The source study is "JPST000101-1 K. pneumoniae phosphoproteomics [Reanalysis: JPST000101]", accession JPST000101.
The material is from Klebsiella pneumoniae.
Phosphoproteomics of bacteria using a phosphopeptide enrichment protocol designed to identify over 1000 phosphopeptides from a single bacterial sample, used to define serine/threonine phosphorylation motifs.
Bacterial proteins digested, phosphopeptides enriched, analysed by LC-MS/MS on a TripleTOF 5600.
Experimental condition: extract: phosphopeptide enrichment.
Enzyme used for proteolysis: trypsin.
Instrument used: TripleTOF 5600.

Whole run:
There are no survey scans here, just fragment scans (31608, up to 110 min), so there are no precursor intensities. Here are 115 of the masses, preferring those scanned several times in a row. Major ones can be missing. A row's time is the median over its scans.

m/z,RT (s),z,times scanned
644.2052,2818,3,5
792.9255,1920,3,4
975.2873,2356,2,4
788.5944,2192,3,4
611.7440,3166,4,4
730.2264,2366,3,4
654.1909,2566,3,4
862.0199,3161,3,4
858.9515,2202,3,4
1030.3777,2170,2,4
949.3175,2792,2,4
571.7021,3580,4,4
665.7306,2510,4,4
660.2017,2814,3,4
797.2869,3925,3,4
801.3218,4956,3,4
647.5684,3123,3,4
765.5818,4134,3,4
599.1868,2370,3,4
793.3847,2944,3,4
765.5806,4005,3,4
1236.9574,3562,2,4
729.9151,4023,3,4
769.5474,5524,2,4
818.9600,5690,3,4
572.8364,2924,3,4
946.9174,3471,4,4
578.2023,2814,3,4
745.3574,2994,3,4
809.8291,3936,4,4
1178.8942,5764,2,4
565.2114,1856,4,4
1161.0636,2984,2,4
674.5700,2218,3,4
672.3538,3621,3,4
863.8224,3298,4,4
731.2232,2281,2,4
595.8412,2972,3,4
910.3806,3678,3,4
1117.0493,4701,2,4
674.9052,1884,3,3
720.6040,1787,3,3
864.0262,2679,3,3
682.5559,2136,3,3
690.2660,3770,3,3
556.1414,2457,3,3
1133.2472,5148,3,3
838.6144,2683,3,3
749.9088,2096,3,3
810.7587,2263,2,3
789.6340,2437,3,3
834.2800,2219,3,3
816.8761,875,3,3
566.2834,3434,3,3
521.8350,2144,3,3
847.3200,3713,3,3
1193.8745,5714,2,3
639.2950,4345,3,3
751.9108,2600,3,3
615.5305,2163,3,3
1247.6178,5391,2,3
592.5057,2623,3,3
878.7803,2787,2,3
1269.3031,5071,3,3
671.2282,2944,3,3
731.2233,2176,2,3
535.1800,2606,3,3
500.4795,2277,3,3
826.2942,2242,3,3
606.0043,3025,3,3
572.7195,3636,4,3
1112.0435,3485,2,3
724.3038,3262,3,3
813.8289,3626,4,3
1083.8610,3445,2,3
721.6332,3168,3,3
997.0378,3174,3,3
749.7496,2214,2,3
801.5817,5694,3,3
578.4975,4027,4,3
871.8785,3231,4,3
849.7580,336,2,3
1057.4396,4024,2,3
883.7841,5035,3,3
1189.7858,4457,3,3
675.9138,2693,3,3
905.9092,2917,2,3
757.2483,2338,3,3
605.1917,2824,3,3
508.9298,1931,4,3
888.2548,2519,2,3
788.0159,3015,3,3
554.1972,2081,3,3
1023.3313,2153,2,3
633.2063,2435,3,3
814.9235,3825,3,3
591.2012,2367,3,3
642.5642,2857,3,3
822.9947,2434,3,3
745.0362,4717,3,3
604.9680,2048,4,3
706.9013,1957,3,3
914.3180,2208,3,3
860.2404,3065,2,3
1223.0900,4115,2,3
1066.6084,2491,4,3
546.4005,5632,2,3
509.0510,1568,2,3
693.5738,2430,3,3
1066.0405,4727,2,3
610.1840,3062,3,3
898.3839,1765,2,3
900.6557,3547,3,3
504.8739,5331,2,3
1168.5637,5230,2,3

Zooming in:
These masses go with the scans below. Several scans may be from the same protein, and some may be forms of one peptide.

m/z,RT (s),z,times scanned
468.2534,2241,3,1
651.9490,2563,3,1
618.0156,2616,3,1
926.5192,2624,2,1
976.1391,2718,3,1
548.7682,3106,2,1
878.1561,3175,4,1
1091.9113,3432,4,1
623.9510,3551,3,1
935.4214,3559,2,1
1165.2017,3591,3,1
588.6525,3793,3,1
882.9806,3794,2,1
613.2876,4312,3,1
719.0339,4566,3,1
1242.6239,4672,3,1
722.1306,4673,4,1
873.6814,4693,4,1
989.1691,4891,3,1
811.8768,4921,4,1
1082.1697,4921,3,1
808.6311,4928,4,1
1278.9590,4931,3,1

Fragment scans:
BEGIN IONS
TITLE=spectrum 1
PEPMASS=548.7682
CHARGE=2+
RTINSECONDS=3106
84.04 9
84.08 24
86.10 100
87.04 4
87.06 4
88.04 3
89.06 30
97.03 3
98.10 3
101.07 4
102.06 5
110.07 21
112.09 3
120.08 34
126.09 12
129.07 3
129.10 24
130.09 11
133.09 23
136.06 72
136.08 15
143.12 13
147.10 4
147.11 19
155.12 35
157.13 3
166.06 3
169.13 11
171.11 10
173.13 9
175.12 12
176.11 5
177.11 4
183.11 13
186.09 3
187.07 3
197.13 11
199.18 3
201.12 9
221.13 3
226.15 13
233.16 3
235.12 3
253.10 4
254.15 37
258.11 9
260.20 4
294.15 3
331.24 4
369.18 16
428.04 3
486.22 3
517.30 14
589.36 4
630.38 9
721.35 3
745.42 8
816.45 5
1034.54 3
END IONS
Assignment: S(ph)LADIGEALK (confidence 99%)
Fragment assignments:
84.04	immonium E-18
84.08	immonium K-17
86.10	immonium L/I
88.04	immonium D
102.06	immonium E
129.10	y1-18
130.09	y1-17
147.11	y1
183.11	b2-98
253.10	a2
254.15	b3-98
258.11	internal-GEA
260.20	y2
331.24	y3
369.18	b4-98
517.30	y5
630.38	y6
745.42	y7
816.45	y8

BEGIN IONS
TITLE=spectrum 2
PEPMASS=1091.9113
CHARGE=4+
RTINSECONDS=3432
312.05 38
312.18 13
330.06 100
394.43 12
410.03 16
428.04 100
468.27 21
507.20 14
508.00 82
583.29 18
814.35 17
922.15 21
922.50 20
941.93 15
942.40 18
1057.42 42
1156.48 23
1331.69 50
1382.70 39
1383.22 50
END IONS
Assignment: YDVEYDGWGTYYEDPNGEDGDDDDEEYVDEDDDGVRH isolated at M+2 (confidence 45%); or YDVEYDGWGTYYEDPN(deam)GEDGDDDDEEYVDEDDDGVRH isolated at M+1 (confidence 10%)
The 1 Da shift has two readings: isotope or deamidation.
Fragment assignments under the best match:
312.18	y2
468.27	y4
583.29	y5
942.40	y8
1057.42	y9
1156.48	y10

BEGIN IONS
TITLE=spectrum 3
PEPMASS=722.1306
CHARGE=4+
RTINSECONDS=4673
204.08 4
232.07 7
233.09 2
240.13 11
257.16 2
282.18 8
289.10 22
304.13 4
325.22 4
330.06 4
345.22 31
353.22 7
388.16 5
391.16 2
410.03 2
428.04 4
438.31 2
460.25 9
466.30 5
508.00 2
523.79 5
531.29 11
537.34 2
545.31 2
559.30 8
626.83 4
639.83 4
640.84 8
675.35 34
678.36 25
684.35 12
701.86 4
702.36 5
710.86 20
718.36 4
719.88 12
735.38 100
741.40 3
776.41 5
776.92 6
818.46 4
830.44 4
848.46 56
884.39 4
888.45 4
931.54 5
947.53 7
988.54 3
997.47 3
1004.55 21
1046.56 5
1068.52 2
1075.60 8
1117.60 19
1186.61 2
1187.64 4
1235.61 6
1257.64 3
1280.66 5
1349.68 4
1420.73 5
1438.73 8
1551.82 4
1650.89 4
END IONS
Assignment: APALLAGHSLGEYSALVC(cam)AGVIGFADAVR (confidence 99%)
Fragment assignments:
204.08	internal-C(cam)A-28
232.07	internal-C(cam)A
240.13	b3
257.16	y2-17
282.18	internal-PAL
289.10	internal-C(cam)AG
325.22	a4
345.22	y3
353.22	b4
388.16	internal-VC(cam)AG
391.16	internal-GFAD
438.31	a5
460.25	y4
466.30	b5
531.29	y5
537.34	b6
559.30	b12^2
640.84	b13^2
675.35	b14-18^2
678.36	y6
684.35	b14^2
710.86	b15-18^2
718.36	y7-17
719.88	b15^2
735.38	y7
776.41	b16^2
776.92	b16^2 isotope
818.46	b9
848.46	y8
931.54	b10
947.53	y9
1004.55	y10
1117.60	b12
1235.61	y12
1280.66	b13
1349.68	b14-18
1420.73	b15-18
1438.73	b15
1551.82	b16
1650.89	b17

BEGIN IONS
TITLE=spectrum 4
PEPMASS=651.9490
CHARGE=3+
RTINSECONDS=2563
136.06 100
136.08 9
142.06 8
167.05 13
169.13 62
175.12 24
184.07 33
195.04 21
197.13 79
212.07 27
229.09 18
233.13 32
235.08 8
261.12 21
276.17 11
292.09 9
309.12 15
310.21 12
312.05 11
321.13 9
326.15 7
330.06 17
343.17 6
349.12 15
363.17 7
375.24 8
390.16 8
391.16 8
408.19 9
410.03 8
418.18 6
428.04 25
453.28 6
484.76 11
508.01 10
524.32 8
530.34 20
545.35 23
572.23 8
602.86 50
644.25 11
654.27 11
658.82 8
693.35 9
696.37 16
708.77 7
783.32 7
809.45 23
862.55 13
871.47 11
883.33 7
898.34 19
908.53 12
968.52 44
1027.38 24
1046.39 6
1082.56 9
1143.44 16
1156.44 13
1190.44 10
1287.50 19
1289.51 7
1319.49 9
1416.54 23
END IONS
Assignment: NNPVIPYEEDC(gsh)VTR (confidence 90%)
Fragment assignments:
136.08	immonium Y
175.12	y1
212.07	b2-17
229.09	b2
276.17	y2
309.12	b3-17
310.21	internal-PVI
326.15	b3
375.24	y3
408.19	b4-17
708.77	y9^2
783.32	y4
898.34	y5
1027.38	y6
1156.44	y7
1319.49	y8
1416.54	y9

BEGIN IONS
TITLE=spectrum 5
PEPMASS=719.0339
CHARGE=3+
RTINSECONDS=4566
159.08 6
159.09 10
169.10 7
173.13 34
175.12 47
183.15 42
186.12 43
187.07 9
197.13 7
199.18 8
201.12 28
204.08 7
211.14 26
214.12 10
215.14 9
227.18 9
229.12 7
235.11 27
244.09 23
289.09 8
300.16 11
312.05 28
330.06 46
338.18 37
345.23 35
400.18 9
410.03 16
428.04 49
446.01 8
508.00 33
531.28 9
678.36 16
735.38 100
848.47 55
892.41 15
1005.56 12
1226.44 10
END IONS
Against scan 3, this peptide measures about 730.41 Da lighter. Recurring here: scan 3's y3, y6, y7 and y8. Moved by the same mass: scan 3's b10 to 201.12 (b2 here).
Assignment: SLGEYSALVC(cam)AGVIGFADAVR (confidence 90%)
Fragment assignments:
173.13	a2
175.12	y1
201.12	b2
289.09	internal-C(cam)AG
300.16	internal-LGE
345.23	y3
678.36	y6
735.38	y7
848.47	y8

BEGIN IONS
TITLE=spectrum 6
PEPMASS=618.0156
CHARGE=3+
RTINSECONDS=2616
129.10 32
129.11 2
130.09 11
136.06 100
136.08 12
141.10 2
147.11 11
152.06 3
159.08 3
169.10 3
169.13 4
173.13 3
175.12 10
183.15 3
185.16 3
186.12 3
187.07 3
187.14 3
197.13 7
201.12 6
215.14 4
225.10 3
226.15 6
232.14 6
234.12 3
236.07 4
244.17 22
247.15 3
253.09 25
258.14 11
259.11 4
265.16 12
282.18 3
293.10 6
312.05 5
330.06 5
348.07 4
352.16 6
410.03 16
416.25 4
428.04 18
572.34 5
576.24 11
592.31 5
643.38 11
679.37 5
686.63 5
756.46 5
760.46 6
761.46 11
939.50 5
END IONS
Assignment: DHVTKPVVGYIAGVTAPK (confidence 90%)
Fragment assignments:
129.10	y1-18
130.09	y1-17
136.08	immonium Y
147.11	y1
225.10	a2
226.15	y2-18
244.17	y2
253.09	b2
258.14	internal-GVT
352.16	b3
416.25	y4
572.34	y6
643.38	y7
756.46	y8

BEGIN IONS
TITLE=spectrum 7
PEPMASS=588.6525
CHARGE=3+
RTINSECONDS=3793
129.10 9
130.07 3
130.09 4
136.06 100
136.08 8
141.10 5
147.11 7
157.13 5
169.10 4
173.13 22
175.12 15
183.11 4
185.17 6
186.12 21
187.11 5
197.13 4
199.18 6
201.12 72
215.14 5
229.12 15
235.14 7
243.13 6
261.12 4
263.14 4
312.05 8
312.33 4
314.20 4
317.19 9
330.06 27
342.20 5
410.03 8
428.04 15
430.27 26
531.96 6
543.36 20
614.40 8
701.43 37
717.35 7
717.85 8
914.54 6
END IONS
Assignment: TVLAGQS(ph)LGGVSALIAAR (confidence 99%)
Fragment assignments:
169.10	internal-VS-18
173.13	a2
175.12	y1
183.11	b2-18
187.11	internal-VS
201.12	b2
314.20	b3
317.19	y3
430.27	y4
543.36	y5
614.40	y6
701.43	y7
914.54	y10

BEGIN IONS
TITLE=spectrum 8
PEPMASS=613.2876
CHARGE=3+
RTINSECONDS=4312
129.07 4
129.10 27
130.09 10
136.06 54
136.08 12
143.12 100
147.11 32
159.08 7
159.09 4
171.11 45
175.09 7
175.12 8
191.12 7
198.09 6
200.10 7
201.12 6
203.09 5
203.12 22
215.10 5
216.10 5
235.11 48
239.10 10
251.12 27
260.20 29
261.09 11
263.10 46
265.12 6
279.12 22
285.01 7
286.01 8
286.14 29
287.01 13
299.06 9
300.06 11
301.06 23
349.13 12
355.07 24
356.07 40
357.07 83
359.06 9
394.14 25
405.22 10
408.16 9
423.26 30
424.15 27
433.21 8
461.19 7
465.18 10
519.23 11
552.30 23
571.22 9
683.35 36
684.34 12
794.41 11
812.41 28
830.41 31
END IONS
Assignment: AVDFMASSQAFMEYLK (confidence 99%)
Fragment assignments:
129.10	y1-18
130.09	y1-17
136.08	immonium Y
143.12	a2
147.11	y1
171.11	b2
260.20	y2
286.14	b3
394.14	internal-DFM
405.22	a4
408.16	internal-FME
423.26	y3
424.15	internal-MEY
433.21	b4
465.18	internal-DFMA
552.30	y4
571.22	internal-FMEY
683.35	y5
812.41	y6-18
830.41	y6

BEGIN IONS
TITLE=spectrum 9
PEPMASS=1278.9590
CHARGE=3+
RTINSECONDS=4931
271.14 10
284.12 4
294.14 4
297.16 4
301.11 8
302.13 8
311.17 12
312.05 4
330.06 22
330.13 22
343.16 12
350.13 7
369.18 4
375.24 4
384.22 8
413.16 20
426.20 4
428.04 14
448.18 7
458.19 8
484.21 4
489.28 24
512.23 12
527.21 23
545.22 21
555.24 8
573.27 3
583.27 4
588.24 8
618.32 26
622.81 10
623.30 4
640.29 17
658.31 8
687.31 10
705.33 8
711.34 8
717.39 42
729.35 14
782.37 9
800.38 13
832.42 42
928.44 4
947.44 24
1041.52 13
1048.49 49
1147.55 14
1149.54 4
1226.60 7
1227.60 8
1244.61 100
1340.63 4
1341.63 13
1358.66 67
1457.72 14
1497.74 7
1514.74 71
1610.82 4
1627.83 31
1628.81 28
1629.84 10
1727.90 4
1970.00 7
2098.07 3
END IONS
Assignment: DDVQSIAAQIYEGLSFGAGDAVIGVNPVTDDVENLSR (confidence 99%)
Fragment assignments:
271.14	internal-AAQ
301.11	internal-GAGD
302.13	a3
311.17	internal-VNP
330.13	b3
343.16	internal-DVQ
350.13	internal-YEG
375.24	y3
384.22	internal-IAAQ
458.19	b4
489.28	y4
527.21	b5-18
545.22	b5
618.32	y5
622.81	y11^2
640.29	b6-18
658.31	b6
711.34	b7-18
717.39	y6
729.35	b7
782.37	b8-18
800.38	b8
832.42	y7
928.44	b9
947.44	y8
1041.52	b10
1048.49	y9
1147.55	y10
1226.60	y11-18
1227.60	y11-17
1244.61	y11
1340.63	y12-18
1341.63	y12-17
1358.66	y12
1457.72	y13
1497.74	y14-17
1514.74	y14
1610.82	y15-17
1627.83	y15
1970.00	y19
2098.07	y21

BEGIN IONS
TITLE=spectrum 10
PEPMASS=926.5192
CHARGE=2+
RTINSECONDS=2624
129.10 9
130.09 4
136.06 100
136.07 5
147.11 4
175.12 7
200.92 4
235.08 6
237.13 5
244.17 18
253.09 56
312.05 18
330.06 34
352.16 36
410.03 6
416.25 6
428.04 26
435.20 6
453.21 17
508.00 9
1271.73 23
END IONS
The same neutral mass as scan 6, in a different charge state and at about the same time. Recurring here: scan 6's b2, b3, y1, y2 and y4.
Assignment: DHVTKPVVGYIAGVTAPK (confidence 90%)
Fragment assignments:
129.10	y1-18
130.09	y1-17
147.11	y1
235.08	b2-18
237.13	internal-HV
244.17	y2
253.09	b2
352.16	b3
416.25	y4
435.20	b4-18
453.21	b4
1271.73	y13

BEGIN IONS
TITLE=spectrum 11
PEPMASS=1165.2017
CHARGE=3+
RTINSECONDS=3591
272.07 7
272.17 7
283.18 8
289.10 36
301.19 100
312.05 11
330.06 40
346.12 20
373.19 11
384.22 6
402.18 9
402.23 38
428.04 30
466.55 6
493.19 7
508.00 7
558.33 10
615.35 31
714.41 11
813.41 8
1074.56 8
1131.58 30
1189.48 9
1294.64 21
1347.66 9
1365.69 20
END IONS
Assignment: VIC(cam)QGFTGSQGTFHS(ph)EQAIAYGTQMVGGVTPGK (confidence 30%); or VIC(cam)QGFTGS(ph)QGTFHSEQAIAYGTQMVGGVTPGK (confidence 30%); or VIC(cam)QGFTGSQGT(ph)FHSEQAIAYGTQMVGGVTPGK (confidence 15%); or VIC(cam)QGFT(ph)GSQGTFHSEQAIAYGTQMVGGVTPGK (confidence 15%)
Positional isomers that this scan does not fully resolve.
Fragment assignments under the best match:
283.18	y3-18
289.10	internal-C(cam)Q
301.19	y3
346.12	internal-C(cam)QG
373.19	b3
384.22	y4-18
402.18	internal-IC(cam)Q
402.23	y4
493.19	internal-C(cam)QGF
558.33	y6
615.35	y7
714.41	y8
1074.56	y11
1131.58	y12
1294.64	y13
1347.66	y14-18
1365.69	y14

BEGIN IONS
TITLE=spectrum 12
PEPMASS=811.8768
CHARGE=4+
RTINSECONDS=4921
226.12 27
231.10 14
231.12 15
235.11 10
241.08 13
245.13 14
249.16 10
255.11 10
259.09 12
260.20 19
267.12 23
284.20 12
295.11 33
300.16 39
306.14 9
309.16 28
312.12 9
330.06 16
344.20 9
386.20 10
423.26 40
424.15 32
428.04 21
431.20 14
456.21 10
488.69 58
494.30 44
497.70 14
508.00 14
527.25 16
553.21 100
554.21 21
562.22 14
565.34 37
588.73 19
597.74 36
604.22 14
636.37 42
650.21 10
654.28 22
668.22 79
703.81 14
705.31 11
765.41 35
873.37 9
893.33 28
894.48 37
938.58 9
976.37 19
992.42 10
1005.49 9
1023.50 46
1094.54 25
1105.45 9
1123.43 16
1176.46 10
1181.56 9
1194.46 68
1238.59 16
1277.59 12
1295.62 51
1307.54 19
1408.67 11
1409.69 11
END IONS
Assignment: M(ox)FEEDPQTEAIVMIGEIGGSAEEEAAAYIK (confidence 99%)
Fragment assignments:
226.12	internal-PQ
231.10	internal-TE
231.12	internal-VM
235.11	internal-AY
241.08	internal-EE-18
245.13	internal-MI
259.09	internal-EE
260.20	y2
267.12	a2
284.20	internal-AIV
295.11	b2
300.16	internal-IGE
306.14	internal-AAY
344.20	internal-IVM
423.26	y3
424.15	b3
431.20	internal-MIGE
456.21	internal-PQTE
494.30	y4
527.25	internal-PQTEA
565.34	y5
604.22	b5-64
636.37	y6
650.21	b5-18
668.22	b5
765.41	y7
893.33	b7
976.37	b8-18
1005.49	y9-18
1023.50	y9
1094.54	y10
1123.43	b9
1176.46	b10-18
1181.56	y11
1194.46	b10
1238.59	y12
1277.59	y13-18
1295.62	y13
1307.54	b11

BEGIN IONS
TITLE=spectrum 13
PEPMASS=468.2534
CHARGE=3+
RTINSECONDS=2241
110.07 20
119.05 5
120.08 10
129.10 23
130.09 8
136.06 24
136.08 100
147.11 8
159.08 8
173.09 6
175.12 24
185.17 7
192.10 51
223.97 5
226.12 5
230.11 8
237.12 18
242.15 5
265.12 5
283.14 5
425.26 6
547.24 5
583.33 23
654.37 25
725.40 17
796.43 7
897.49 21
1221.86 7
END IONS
Assignment: YTGAITAAAGTIHR (confidence 99%)
Fragment assignments:
110.07	immonium H
136.08	immonium Y
159.08	internal-TG
173.09	internal-TA
175.12	y1
230.11	internal-TGA
237.12	a2
242.15	internal-GAI
265.12	b2
425.26	y3
583.33	y5
654.37	y6
725.40	y7
796.43	y8
897.49	y9

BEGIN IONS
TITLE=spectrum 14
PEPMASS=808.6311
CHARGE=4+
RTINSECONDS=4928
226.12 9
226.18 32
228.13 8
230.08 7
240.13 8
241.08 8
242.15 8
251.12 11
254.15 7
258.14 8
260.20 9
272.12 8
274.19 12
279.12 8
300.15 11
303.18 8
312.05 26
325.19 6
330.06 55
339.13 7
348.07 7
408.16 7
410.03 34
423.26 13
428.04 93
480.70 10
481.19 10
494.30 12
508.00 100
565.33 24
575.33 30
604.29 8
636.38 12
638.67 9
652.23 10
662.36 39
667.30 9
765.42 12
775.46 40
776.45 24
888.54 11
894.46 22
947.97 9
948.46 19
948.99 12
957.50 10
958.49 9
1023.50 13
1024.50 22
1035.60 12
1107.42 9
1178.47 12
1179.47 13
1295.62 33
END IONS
Assignment: MFEEDPQTEAIVMIGEIGGSAEEEAAAYIK isolated at M+3 (confidence 90%)
Fragment assignments:
228.13	internal-IGG
251.12	a2
260.20	y2
272.12	internal-EAA
279.12	b2
300.15	internal-IGE
408.16	b3
423.26	y3
494.30	y4
565.33	y5
636.38	y6
652.23	b5
765.42	y7
894.46	y8
1023.50	y9
1024.50	y9 isotope
1107.42	b9
1178.47	b10
1179.47	b10 isotope
1295.62	y13

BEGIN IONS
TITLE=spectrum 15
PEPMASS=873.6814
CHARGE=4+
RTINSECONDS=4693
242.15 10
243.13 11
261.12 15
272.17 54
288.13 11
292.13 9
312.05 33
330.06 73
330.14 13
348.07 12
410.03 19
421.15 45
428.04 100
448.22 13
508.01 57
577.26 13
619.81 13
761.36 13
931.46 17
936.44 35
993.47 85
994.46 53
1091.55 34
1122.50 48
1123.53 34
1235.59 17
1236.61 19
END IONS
Assignment: DADGNVLVHGIFASVPYC(cam)VQLLEGPYVETDGR isolated at M+1 (confidence 90%)
Fragment assignments:
330.14	y3-17
421.15	internal-PYC(cam)
448.22	y4
577.26	y5
619.81	b12^2
761.36	internal-PYC(cam)VQL
936.44	y8
993.47	y9
1091.55	b11
1122.50	y10
1235.59	y11
1236.61	y11 isotope

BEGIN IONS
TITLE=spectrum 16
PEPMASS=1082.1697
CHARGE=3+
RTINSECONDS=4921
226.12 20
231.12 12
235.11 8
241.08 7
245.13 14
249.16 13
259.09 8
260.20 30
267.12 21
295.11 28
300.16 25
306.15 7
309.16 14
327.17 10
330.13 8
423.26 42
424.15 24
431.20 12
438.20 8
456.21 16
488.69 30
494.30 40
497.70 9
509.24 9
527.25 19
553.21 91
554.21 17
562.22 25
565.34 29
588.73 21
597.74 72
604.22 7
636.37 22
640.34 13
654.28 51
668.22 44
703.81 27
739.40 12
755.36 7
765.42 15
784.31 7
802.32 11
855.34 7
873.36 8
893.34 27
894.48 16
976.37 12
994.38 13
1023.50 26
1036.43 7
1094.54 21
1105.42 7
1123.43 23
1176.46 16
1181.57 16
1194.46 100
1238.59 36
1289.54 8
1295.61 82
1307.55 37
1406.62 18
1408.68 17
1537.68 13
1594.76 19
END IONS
Same neutral mass as scan 12, at another charge and at about the same time. Shared peaks include scan 12's y5, y6, y7, y9, y10, y11, y12 and y13.
Assignment: M(ox)FEEDPQTEAIVMIGEIGGSAEEEAAAYIK (confidence 99%)
Fragment assignments:
226.12	internal-PQ
231.12	internal-VM
235.11	internal-AY
241.08	internal-EE-18
245.13	internal-MI
259.09	internal-EE
260.20	y2
267.12	a2
295.11	b2
300.16	internal-IGE
306.15	internal-AAY
309.16	internal-PQT-18
327.17	internal-PQT
330.13	internal-AEE
423.26	y3
424.15	b3
431.20	internal-MIGE
456.21	internal-PQTE
494.30	y4
527.25	internal-PQTEA
565.34	y5
604.22	b5-64
636.37	y6
640.34	internal-PQTEAI
668.22	b5
765.42	y7
893.34	b7
976.37	b8-18
994.38	b8
1023.50	y9
1094.54	y10
1105.42	b9-18
1123.43	b9
1176.46	b10-18
1181.57	y11
1194.46	b10
1238.59	y12
1289.54	b11-18
1295.61	y13
1307.55	b11
1406.62	b12
1594.76	y16

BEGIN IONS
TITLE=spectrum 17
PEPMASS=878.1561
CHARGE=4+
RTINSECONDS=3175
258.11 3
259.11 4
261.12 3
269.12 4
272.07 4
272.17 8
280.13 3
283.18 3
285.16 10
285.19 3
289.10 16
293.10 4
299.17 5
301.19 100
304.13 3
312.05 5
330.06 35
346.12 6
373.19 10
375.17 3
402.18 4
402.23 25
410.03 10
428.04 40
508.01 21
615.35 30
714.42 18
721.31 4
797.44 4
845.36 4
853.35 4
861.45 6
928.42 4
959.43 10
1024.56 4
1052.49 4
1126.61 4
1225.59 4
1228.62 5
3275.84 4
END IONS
Assignment: VIC(cam)QGFTGSQGTFHS(ph)EQAIAYGTQM(ox)VGGVTPGK (confidence 15%); or VIC(cam)QGFTGS(ph)QGTFHSEQAIAYGTQM(ox)VGGVTPGK (confidence 15%); or VIC(cam)QGFT(ph)GSQGTFHSEQAIAYGTQM(ox)VGGVTPGK (confidence 10%); or VIC(cam)QGFTGSQGT(ph)FHSEQAIAYGTQM(ox)VGGVTPGK (confidence 10%)
Positional isomers that this scan does not fully resolve.
Fragment assignments under the best match:
258.11	internal-EQ
283.18	y3-18
289.10	internal-C(cam)Q
299.17	y7-18^2
301.19	y3
346.12	internal-C(cam)QG
373.19	b3
375.17	internal-QM(ox)V
402.23	y4
615.35	y7
714.42	y8
861.45	y9
959.43	b18-98^2

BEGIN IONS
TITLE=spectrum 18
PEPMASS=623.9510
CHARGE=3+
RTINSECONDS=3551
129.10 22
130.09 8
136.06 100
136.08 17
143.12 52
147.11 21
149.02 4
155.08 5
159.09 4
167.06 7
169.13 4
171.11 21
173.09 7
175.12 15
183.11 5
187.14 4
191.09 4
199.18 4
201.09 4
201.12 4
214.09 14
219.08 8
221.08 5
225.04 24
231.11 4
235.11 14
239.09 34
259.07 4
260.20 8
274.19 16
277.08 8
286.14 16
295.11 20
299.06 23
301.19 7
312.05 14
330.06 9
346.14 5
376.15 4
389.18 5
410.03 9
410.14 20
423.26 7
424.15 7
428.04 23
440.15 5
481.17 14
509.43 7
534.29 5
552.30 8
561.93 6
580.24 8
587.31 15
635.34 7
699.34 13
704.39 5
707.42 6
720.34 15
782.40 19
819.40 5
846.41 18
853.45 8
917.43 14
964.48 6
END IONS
Against scan 8, this peptide measures about 31.99 Da heavier. Recurring here: scan 8's b2, b3, y1, y2, y3 and y4.
Assignment: AVDFM(ox)ASSQAFM(ox)EYLK (confidence 99%)
Fragment assignments:
129.10	y1-18
130.09	y1-17
136.08	immonium Y
143.12	a2
147.11	y1
171.11	b2
260.20	y2
286.14	b3
410.14	internal-DFM(ox)
423.26	y3
440.15	internal-M(ox)EY
481.17	internal-DFM(ox)A
534.29	y4-18
552.30	y4
580.24	b5
635.34	y5-64
699.34	y5
782.40	y6-64
846.41	y6
853.45	y7-64

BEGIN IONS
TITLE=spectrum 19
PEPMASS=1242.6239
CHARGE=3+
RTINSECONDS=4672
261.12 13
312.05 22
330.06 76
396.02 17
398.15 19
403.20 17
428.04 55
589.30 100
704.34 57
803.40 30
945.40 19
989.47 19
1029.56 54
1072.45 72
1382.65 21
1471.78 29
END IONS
Assignment: HYDWN(deam)GAVQPLVGQMLQASGVNAGSILLVDSVNNR isolated at M+2 (confidence 55%)
Fragment assignments:
398.15	b3-18
403.20	y3
589.30	y5
704.34	y6
803.40	y7
1029.56	y9
1072.45	b9
1471.78	y14

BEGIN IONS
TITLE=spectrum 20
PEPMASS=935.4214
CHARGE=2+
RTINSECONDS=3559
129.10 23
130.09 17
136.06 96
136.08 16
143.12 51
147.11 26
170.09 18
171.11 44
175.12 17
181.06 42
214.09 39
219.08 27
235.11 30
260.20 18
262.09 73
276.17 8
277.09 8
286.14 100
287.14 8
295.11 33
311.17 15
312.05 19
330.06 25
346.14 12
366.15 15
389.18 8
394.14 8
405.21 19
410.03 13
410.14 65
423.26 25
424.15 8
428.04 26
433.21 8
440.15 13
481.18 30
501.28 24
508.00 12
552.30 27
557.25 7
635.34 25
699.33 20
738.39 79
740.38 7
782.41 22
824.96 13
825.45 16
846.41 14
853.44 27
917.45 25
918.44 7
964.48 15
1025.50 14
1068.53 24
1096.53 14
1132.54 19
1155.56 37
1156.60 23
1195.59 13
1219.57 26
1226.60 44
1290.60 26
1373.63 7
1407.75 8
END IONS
The same neutral mass as scan 18, in a different charge state and at about the same time. Shared peaks include scan 18's b2, b3, y1, y2, y3, y4, y5 and y6.
Assignment: AVDFM(ox)ASSQAFM(ox)EYLK (confidence 99%)
Fragment assignments:
129.10	y1-18
130.09	y1-17
136.08	immonium Y
143.12	a2
147.11	y1
171.11	b2
260.20	y2
286.14	b3
366.15	internal-FM(ox)A
405.21	a4
410.14	internal-DFM(ox)
423.26	y3
424.15	internal-FM(ox)E
433.21	b4
440.15	internal-M(ox)EY
481.18	internal-DFM(ox)A
552.30	y4
635.34	y5-64
699.33	y5
782.41	y6-64
846.41	y6
853.44	y7-64
917.45	y7
1068.53	y9-64
1132.54	y9
1155.56	y10-64
1219.57	y10
1226.60	y11-64
1290.60	y11
1373.63	y12-64

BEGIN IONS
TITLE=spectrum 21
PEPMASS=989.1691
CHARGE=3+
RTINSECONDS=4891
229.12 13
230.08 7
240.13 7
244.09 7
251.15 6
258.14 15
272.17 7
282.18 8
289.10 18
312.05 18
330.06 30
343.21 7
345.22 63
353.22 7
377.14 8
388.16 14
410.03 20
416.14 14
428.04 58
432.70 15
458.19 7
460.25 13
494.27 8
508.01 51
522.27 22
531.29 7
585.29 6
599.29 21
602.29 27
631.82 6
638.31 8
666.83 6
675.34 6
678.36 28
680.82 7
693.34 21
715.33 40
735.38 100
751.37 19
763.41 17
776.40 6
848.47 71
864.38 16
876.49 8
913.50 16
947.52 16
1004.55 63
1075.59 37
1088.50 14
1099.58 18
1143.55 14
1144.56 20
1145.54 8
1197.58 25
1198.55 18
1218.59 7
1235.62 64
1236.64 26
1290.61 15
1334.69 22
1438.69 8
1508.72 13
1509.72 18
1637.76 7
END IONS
Relative to scan 3, the neutral mass is about 79.99 Da heavier. Recurring here: that scan's y4, y5, y6, y7, y8, y9, y10 and y12. Shifted by that mass, divided by the ion's charge: that scan's b12 to 1197.58, b12^2 to 599.29, b13^2 to 680.82.
Assignment: APALLAGHS(ph)LGEYSALVC(cam)AGVIGFADAVR (confidence 90%)
Fragment assignments:
240.13	b3
282.18	internal-PAL
289.10	internal-C(cam)AG
345.22	y3
353.22	b4
388.16	internal-VC(cam)AG
460.25	y4
494.27	y10-17^2
531.29	y5
599.29	b12^2
631.82	b13-98^2
675.34	b14-98^2
678.36	y6
680.82	b13^2
715.33	b14-18^2
735.38	y7
848.47	y8
947.52	y9
1004.55	y10
1075.59	y11
1099.58	b12-98
1144.56	b23^2
1197.58	b12
1218.59	y12-17
1235.62	y12
1334.69	y13

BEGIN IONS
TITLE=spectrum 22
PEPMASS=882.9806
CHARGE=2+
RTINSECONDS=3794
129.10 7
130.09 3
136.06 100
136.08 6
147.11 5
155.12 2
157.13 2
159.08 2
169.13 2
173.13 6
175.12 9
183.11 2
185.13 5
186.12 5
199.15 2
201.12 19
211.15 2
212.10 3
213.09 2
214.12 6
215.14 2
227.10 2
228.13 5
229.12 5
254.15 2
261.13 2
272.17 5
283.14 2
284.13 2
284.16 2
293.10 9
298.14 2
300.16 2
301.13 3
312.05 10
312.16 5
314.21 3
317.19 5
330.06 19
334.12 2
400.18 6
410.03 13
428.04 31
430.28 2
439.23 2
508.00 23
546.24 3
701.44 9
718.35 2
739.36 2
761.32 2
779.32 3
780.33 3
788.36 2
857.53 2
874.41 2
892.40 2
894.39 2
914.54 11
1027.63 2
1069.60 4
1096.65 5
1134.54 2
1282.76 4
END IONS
Assignment: TVLAGQS(ph)LGGVSALIAAR isolated at M+1 (confidence 99%)
Fragment assignments:
173.13	a2
175.12	y1
183.11	b2-18
201.12	b2
314.21	b3
317.19	y3
430.28	y4
701.44	y7
857.53	y9
914.54	y10
1027.63	y11
1096.65	y12-98

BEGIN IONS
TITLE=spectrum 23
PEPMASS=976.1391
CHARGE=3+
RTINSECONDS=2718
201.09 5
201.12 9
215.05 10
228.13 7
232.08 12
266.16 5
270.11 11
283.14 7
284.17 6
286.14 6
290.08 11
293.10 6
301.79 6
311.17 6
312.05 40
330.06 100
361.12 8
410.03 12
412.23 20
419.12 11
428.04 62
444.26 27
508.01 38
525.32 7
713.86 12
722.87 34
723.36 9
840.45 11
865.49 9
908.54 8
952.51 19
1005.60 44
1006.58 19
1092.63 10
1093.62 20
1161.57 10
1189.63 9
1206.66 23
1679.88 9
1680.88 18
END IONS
Assignment: AC(cam)EESAEGQVVSPVNYNSPGQVVIAGHK (confidence 90%)
Fragment assignments:
232.08	b2
266.16	y2-18
283.14	internal-PGQ
284.17	y2
311.17	internal-PVN
361.12	b3
412.23	y4
419.12	internal-C(cam)EE
525.32	y5
840.45	y16^2
908.54	y9
1005.60	y10
1092.63	y11
1189.63	y12-17
1206.66	y12
1679.88	y16

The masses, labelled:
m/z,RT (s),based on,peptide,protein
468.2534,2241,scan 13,YTGAITAAAGTIHR,rpsF
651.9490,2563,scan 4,NNPVIPYEEDC(gsh)VTR,Ethanolamine ammonia-lyase large subunit (A0A378FZR4)
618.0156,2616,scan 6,DHVTKPVVGYIAGVTAPK,sucD
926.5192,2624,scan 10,DHVTKPVVGYIAGVTAPK,sucD
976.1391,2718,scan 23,AC(cam)EESAEGQVVSPVNYNSPGQVVIAGHK,Malonyl CoA-acyl carrier protein transacylase (A0ABD7NJJ1)
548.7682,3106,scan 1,S(ph)LADIGEALK,sucD
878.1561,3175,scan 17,VIC(cam)QGFTGSQGTFHS(ph)EQAIAYGTQM(ox)VGGVTPGK (only a guess),"sucD, if the peptide is right"
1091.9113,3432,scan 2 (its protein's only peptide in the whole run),YDVEYDGWGTYYEDPNGEDGDDDDEEYVDEDDDGVRH isolated at M+2 (only a guess),"rraB, if the peptide is right (rests on one peptide)"
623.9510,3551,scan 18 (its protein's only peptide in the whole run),AVDFM(ox)ASSQAFM(ox)EYLK,Cytoplasmic protein (A0A919HW30) (rests on one peptide)
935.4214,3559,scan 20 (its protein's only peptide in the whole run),AVDFM(ox)ASSQAFM(ox)EYLK,Cytoplasmic protein (A0A919HW30) (rests on one peptide)
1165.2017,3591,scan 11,VIC(cam)QGFTGSQGTFHS(ph)EQAIAYGTQMVGGVTPGK (site uncertain),sucD
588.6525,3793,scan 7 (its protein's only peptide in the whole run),TVLAGQS(ph)LGGVSALIAAR,Esterase family protein (A0A367U5T6) (rests on one peptide)
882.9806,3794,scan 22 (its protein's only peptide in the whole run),TVLAGQS(ph)LGGVSALIAAR isolated at M+1,Esterase family protein (A0A367U5T6) (rests on one peptide)
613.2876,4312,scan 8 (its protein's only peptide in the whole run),AVDFMASSQAFMEYLK,Cytoplasmic protein (A0A919HW30) (rests on one peptide)
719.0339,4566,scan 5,SLGEYSALVC(cam)AGVIGFADAVR,Malonyl CoA-acyl carrier protein transacylase (A0ABD7NJJ1)
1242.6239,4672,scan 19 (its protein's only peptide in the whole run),HYDWN(deam)GAVQPLVGQMLQASGVNAGSILLVDSVNNR isolated at M+2 (uncertain),"lpoB, if the peptide is right (rests on one peptide)"
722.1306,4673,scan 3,APALLAGHSLGEYSALVC(cam)AGVIGFADAVR,Malonyl CoA-acyl carrier protein transacylase (A0ABD7NJJ1)
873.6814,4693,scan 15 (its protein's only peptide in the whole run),DADGNVLVHGIFASVPYC(cam)VQLLEGPYVETDGR isolated at M+1,mogA (rests on one peptide)
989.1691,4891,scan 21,APALLAGHS(ph)LGEYSALVC(cam)AGVIGFADAVR,Malonyl CoA-acyl carrier protein transacylase (A0ABD7NJJ1)
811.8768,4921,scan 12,M(ox)FEEDPQTEAIVMIGEIGGSAEEEAAAYIK,sucD
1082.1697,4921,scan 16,M(ox)FEEDPQTEAIVMIGEIGGSAEEEAAAYIK,sucD
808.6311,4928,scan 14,MFEEDPQTEAIVMIGEIGGSAEEEAAAYIK isolated at M+3,sucD
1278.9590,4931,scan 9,DDVQSIAAQIYEGLSFGAGDAVIGVNPVTDDVENLSR,Ethanolamine ammonia-lyase large subunit (A0A378FZR4)

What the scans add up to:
- Scans 1, 6, 10, 11, 12, 14 and 16: 4 peptides of Succinate--CoA ligase [ADP-forming] subunit alpha (sucD, A0A0W8ASJ5). These scans cover residues 11-43, 194-241 and 276-285 of its 289 residues. Scan 17 may belong here too.
- Scans 3, 5, 21 and 23: 3 peptides of Malonyl CoA-acyl carrier protein transacylase (fabD_1, A0ABD7NJJ1). These scans cover residues 84-112 and 146-173 of its 309 residues.
- Scans 4 and 9: 2 peptides of Ethanolamine ammonia-lyase large subunit (eutB_3, A0A378FZR4). These scans cover residues 61-74 and 168-204 of its 453 residues.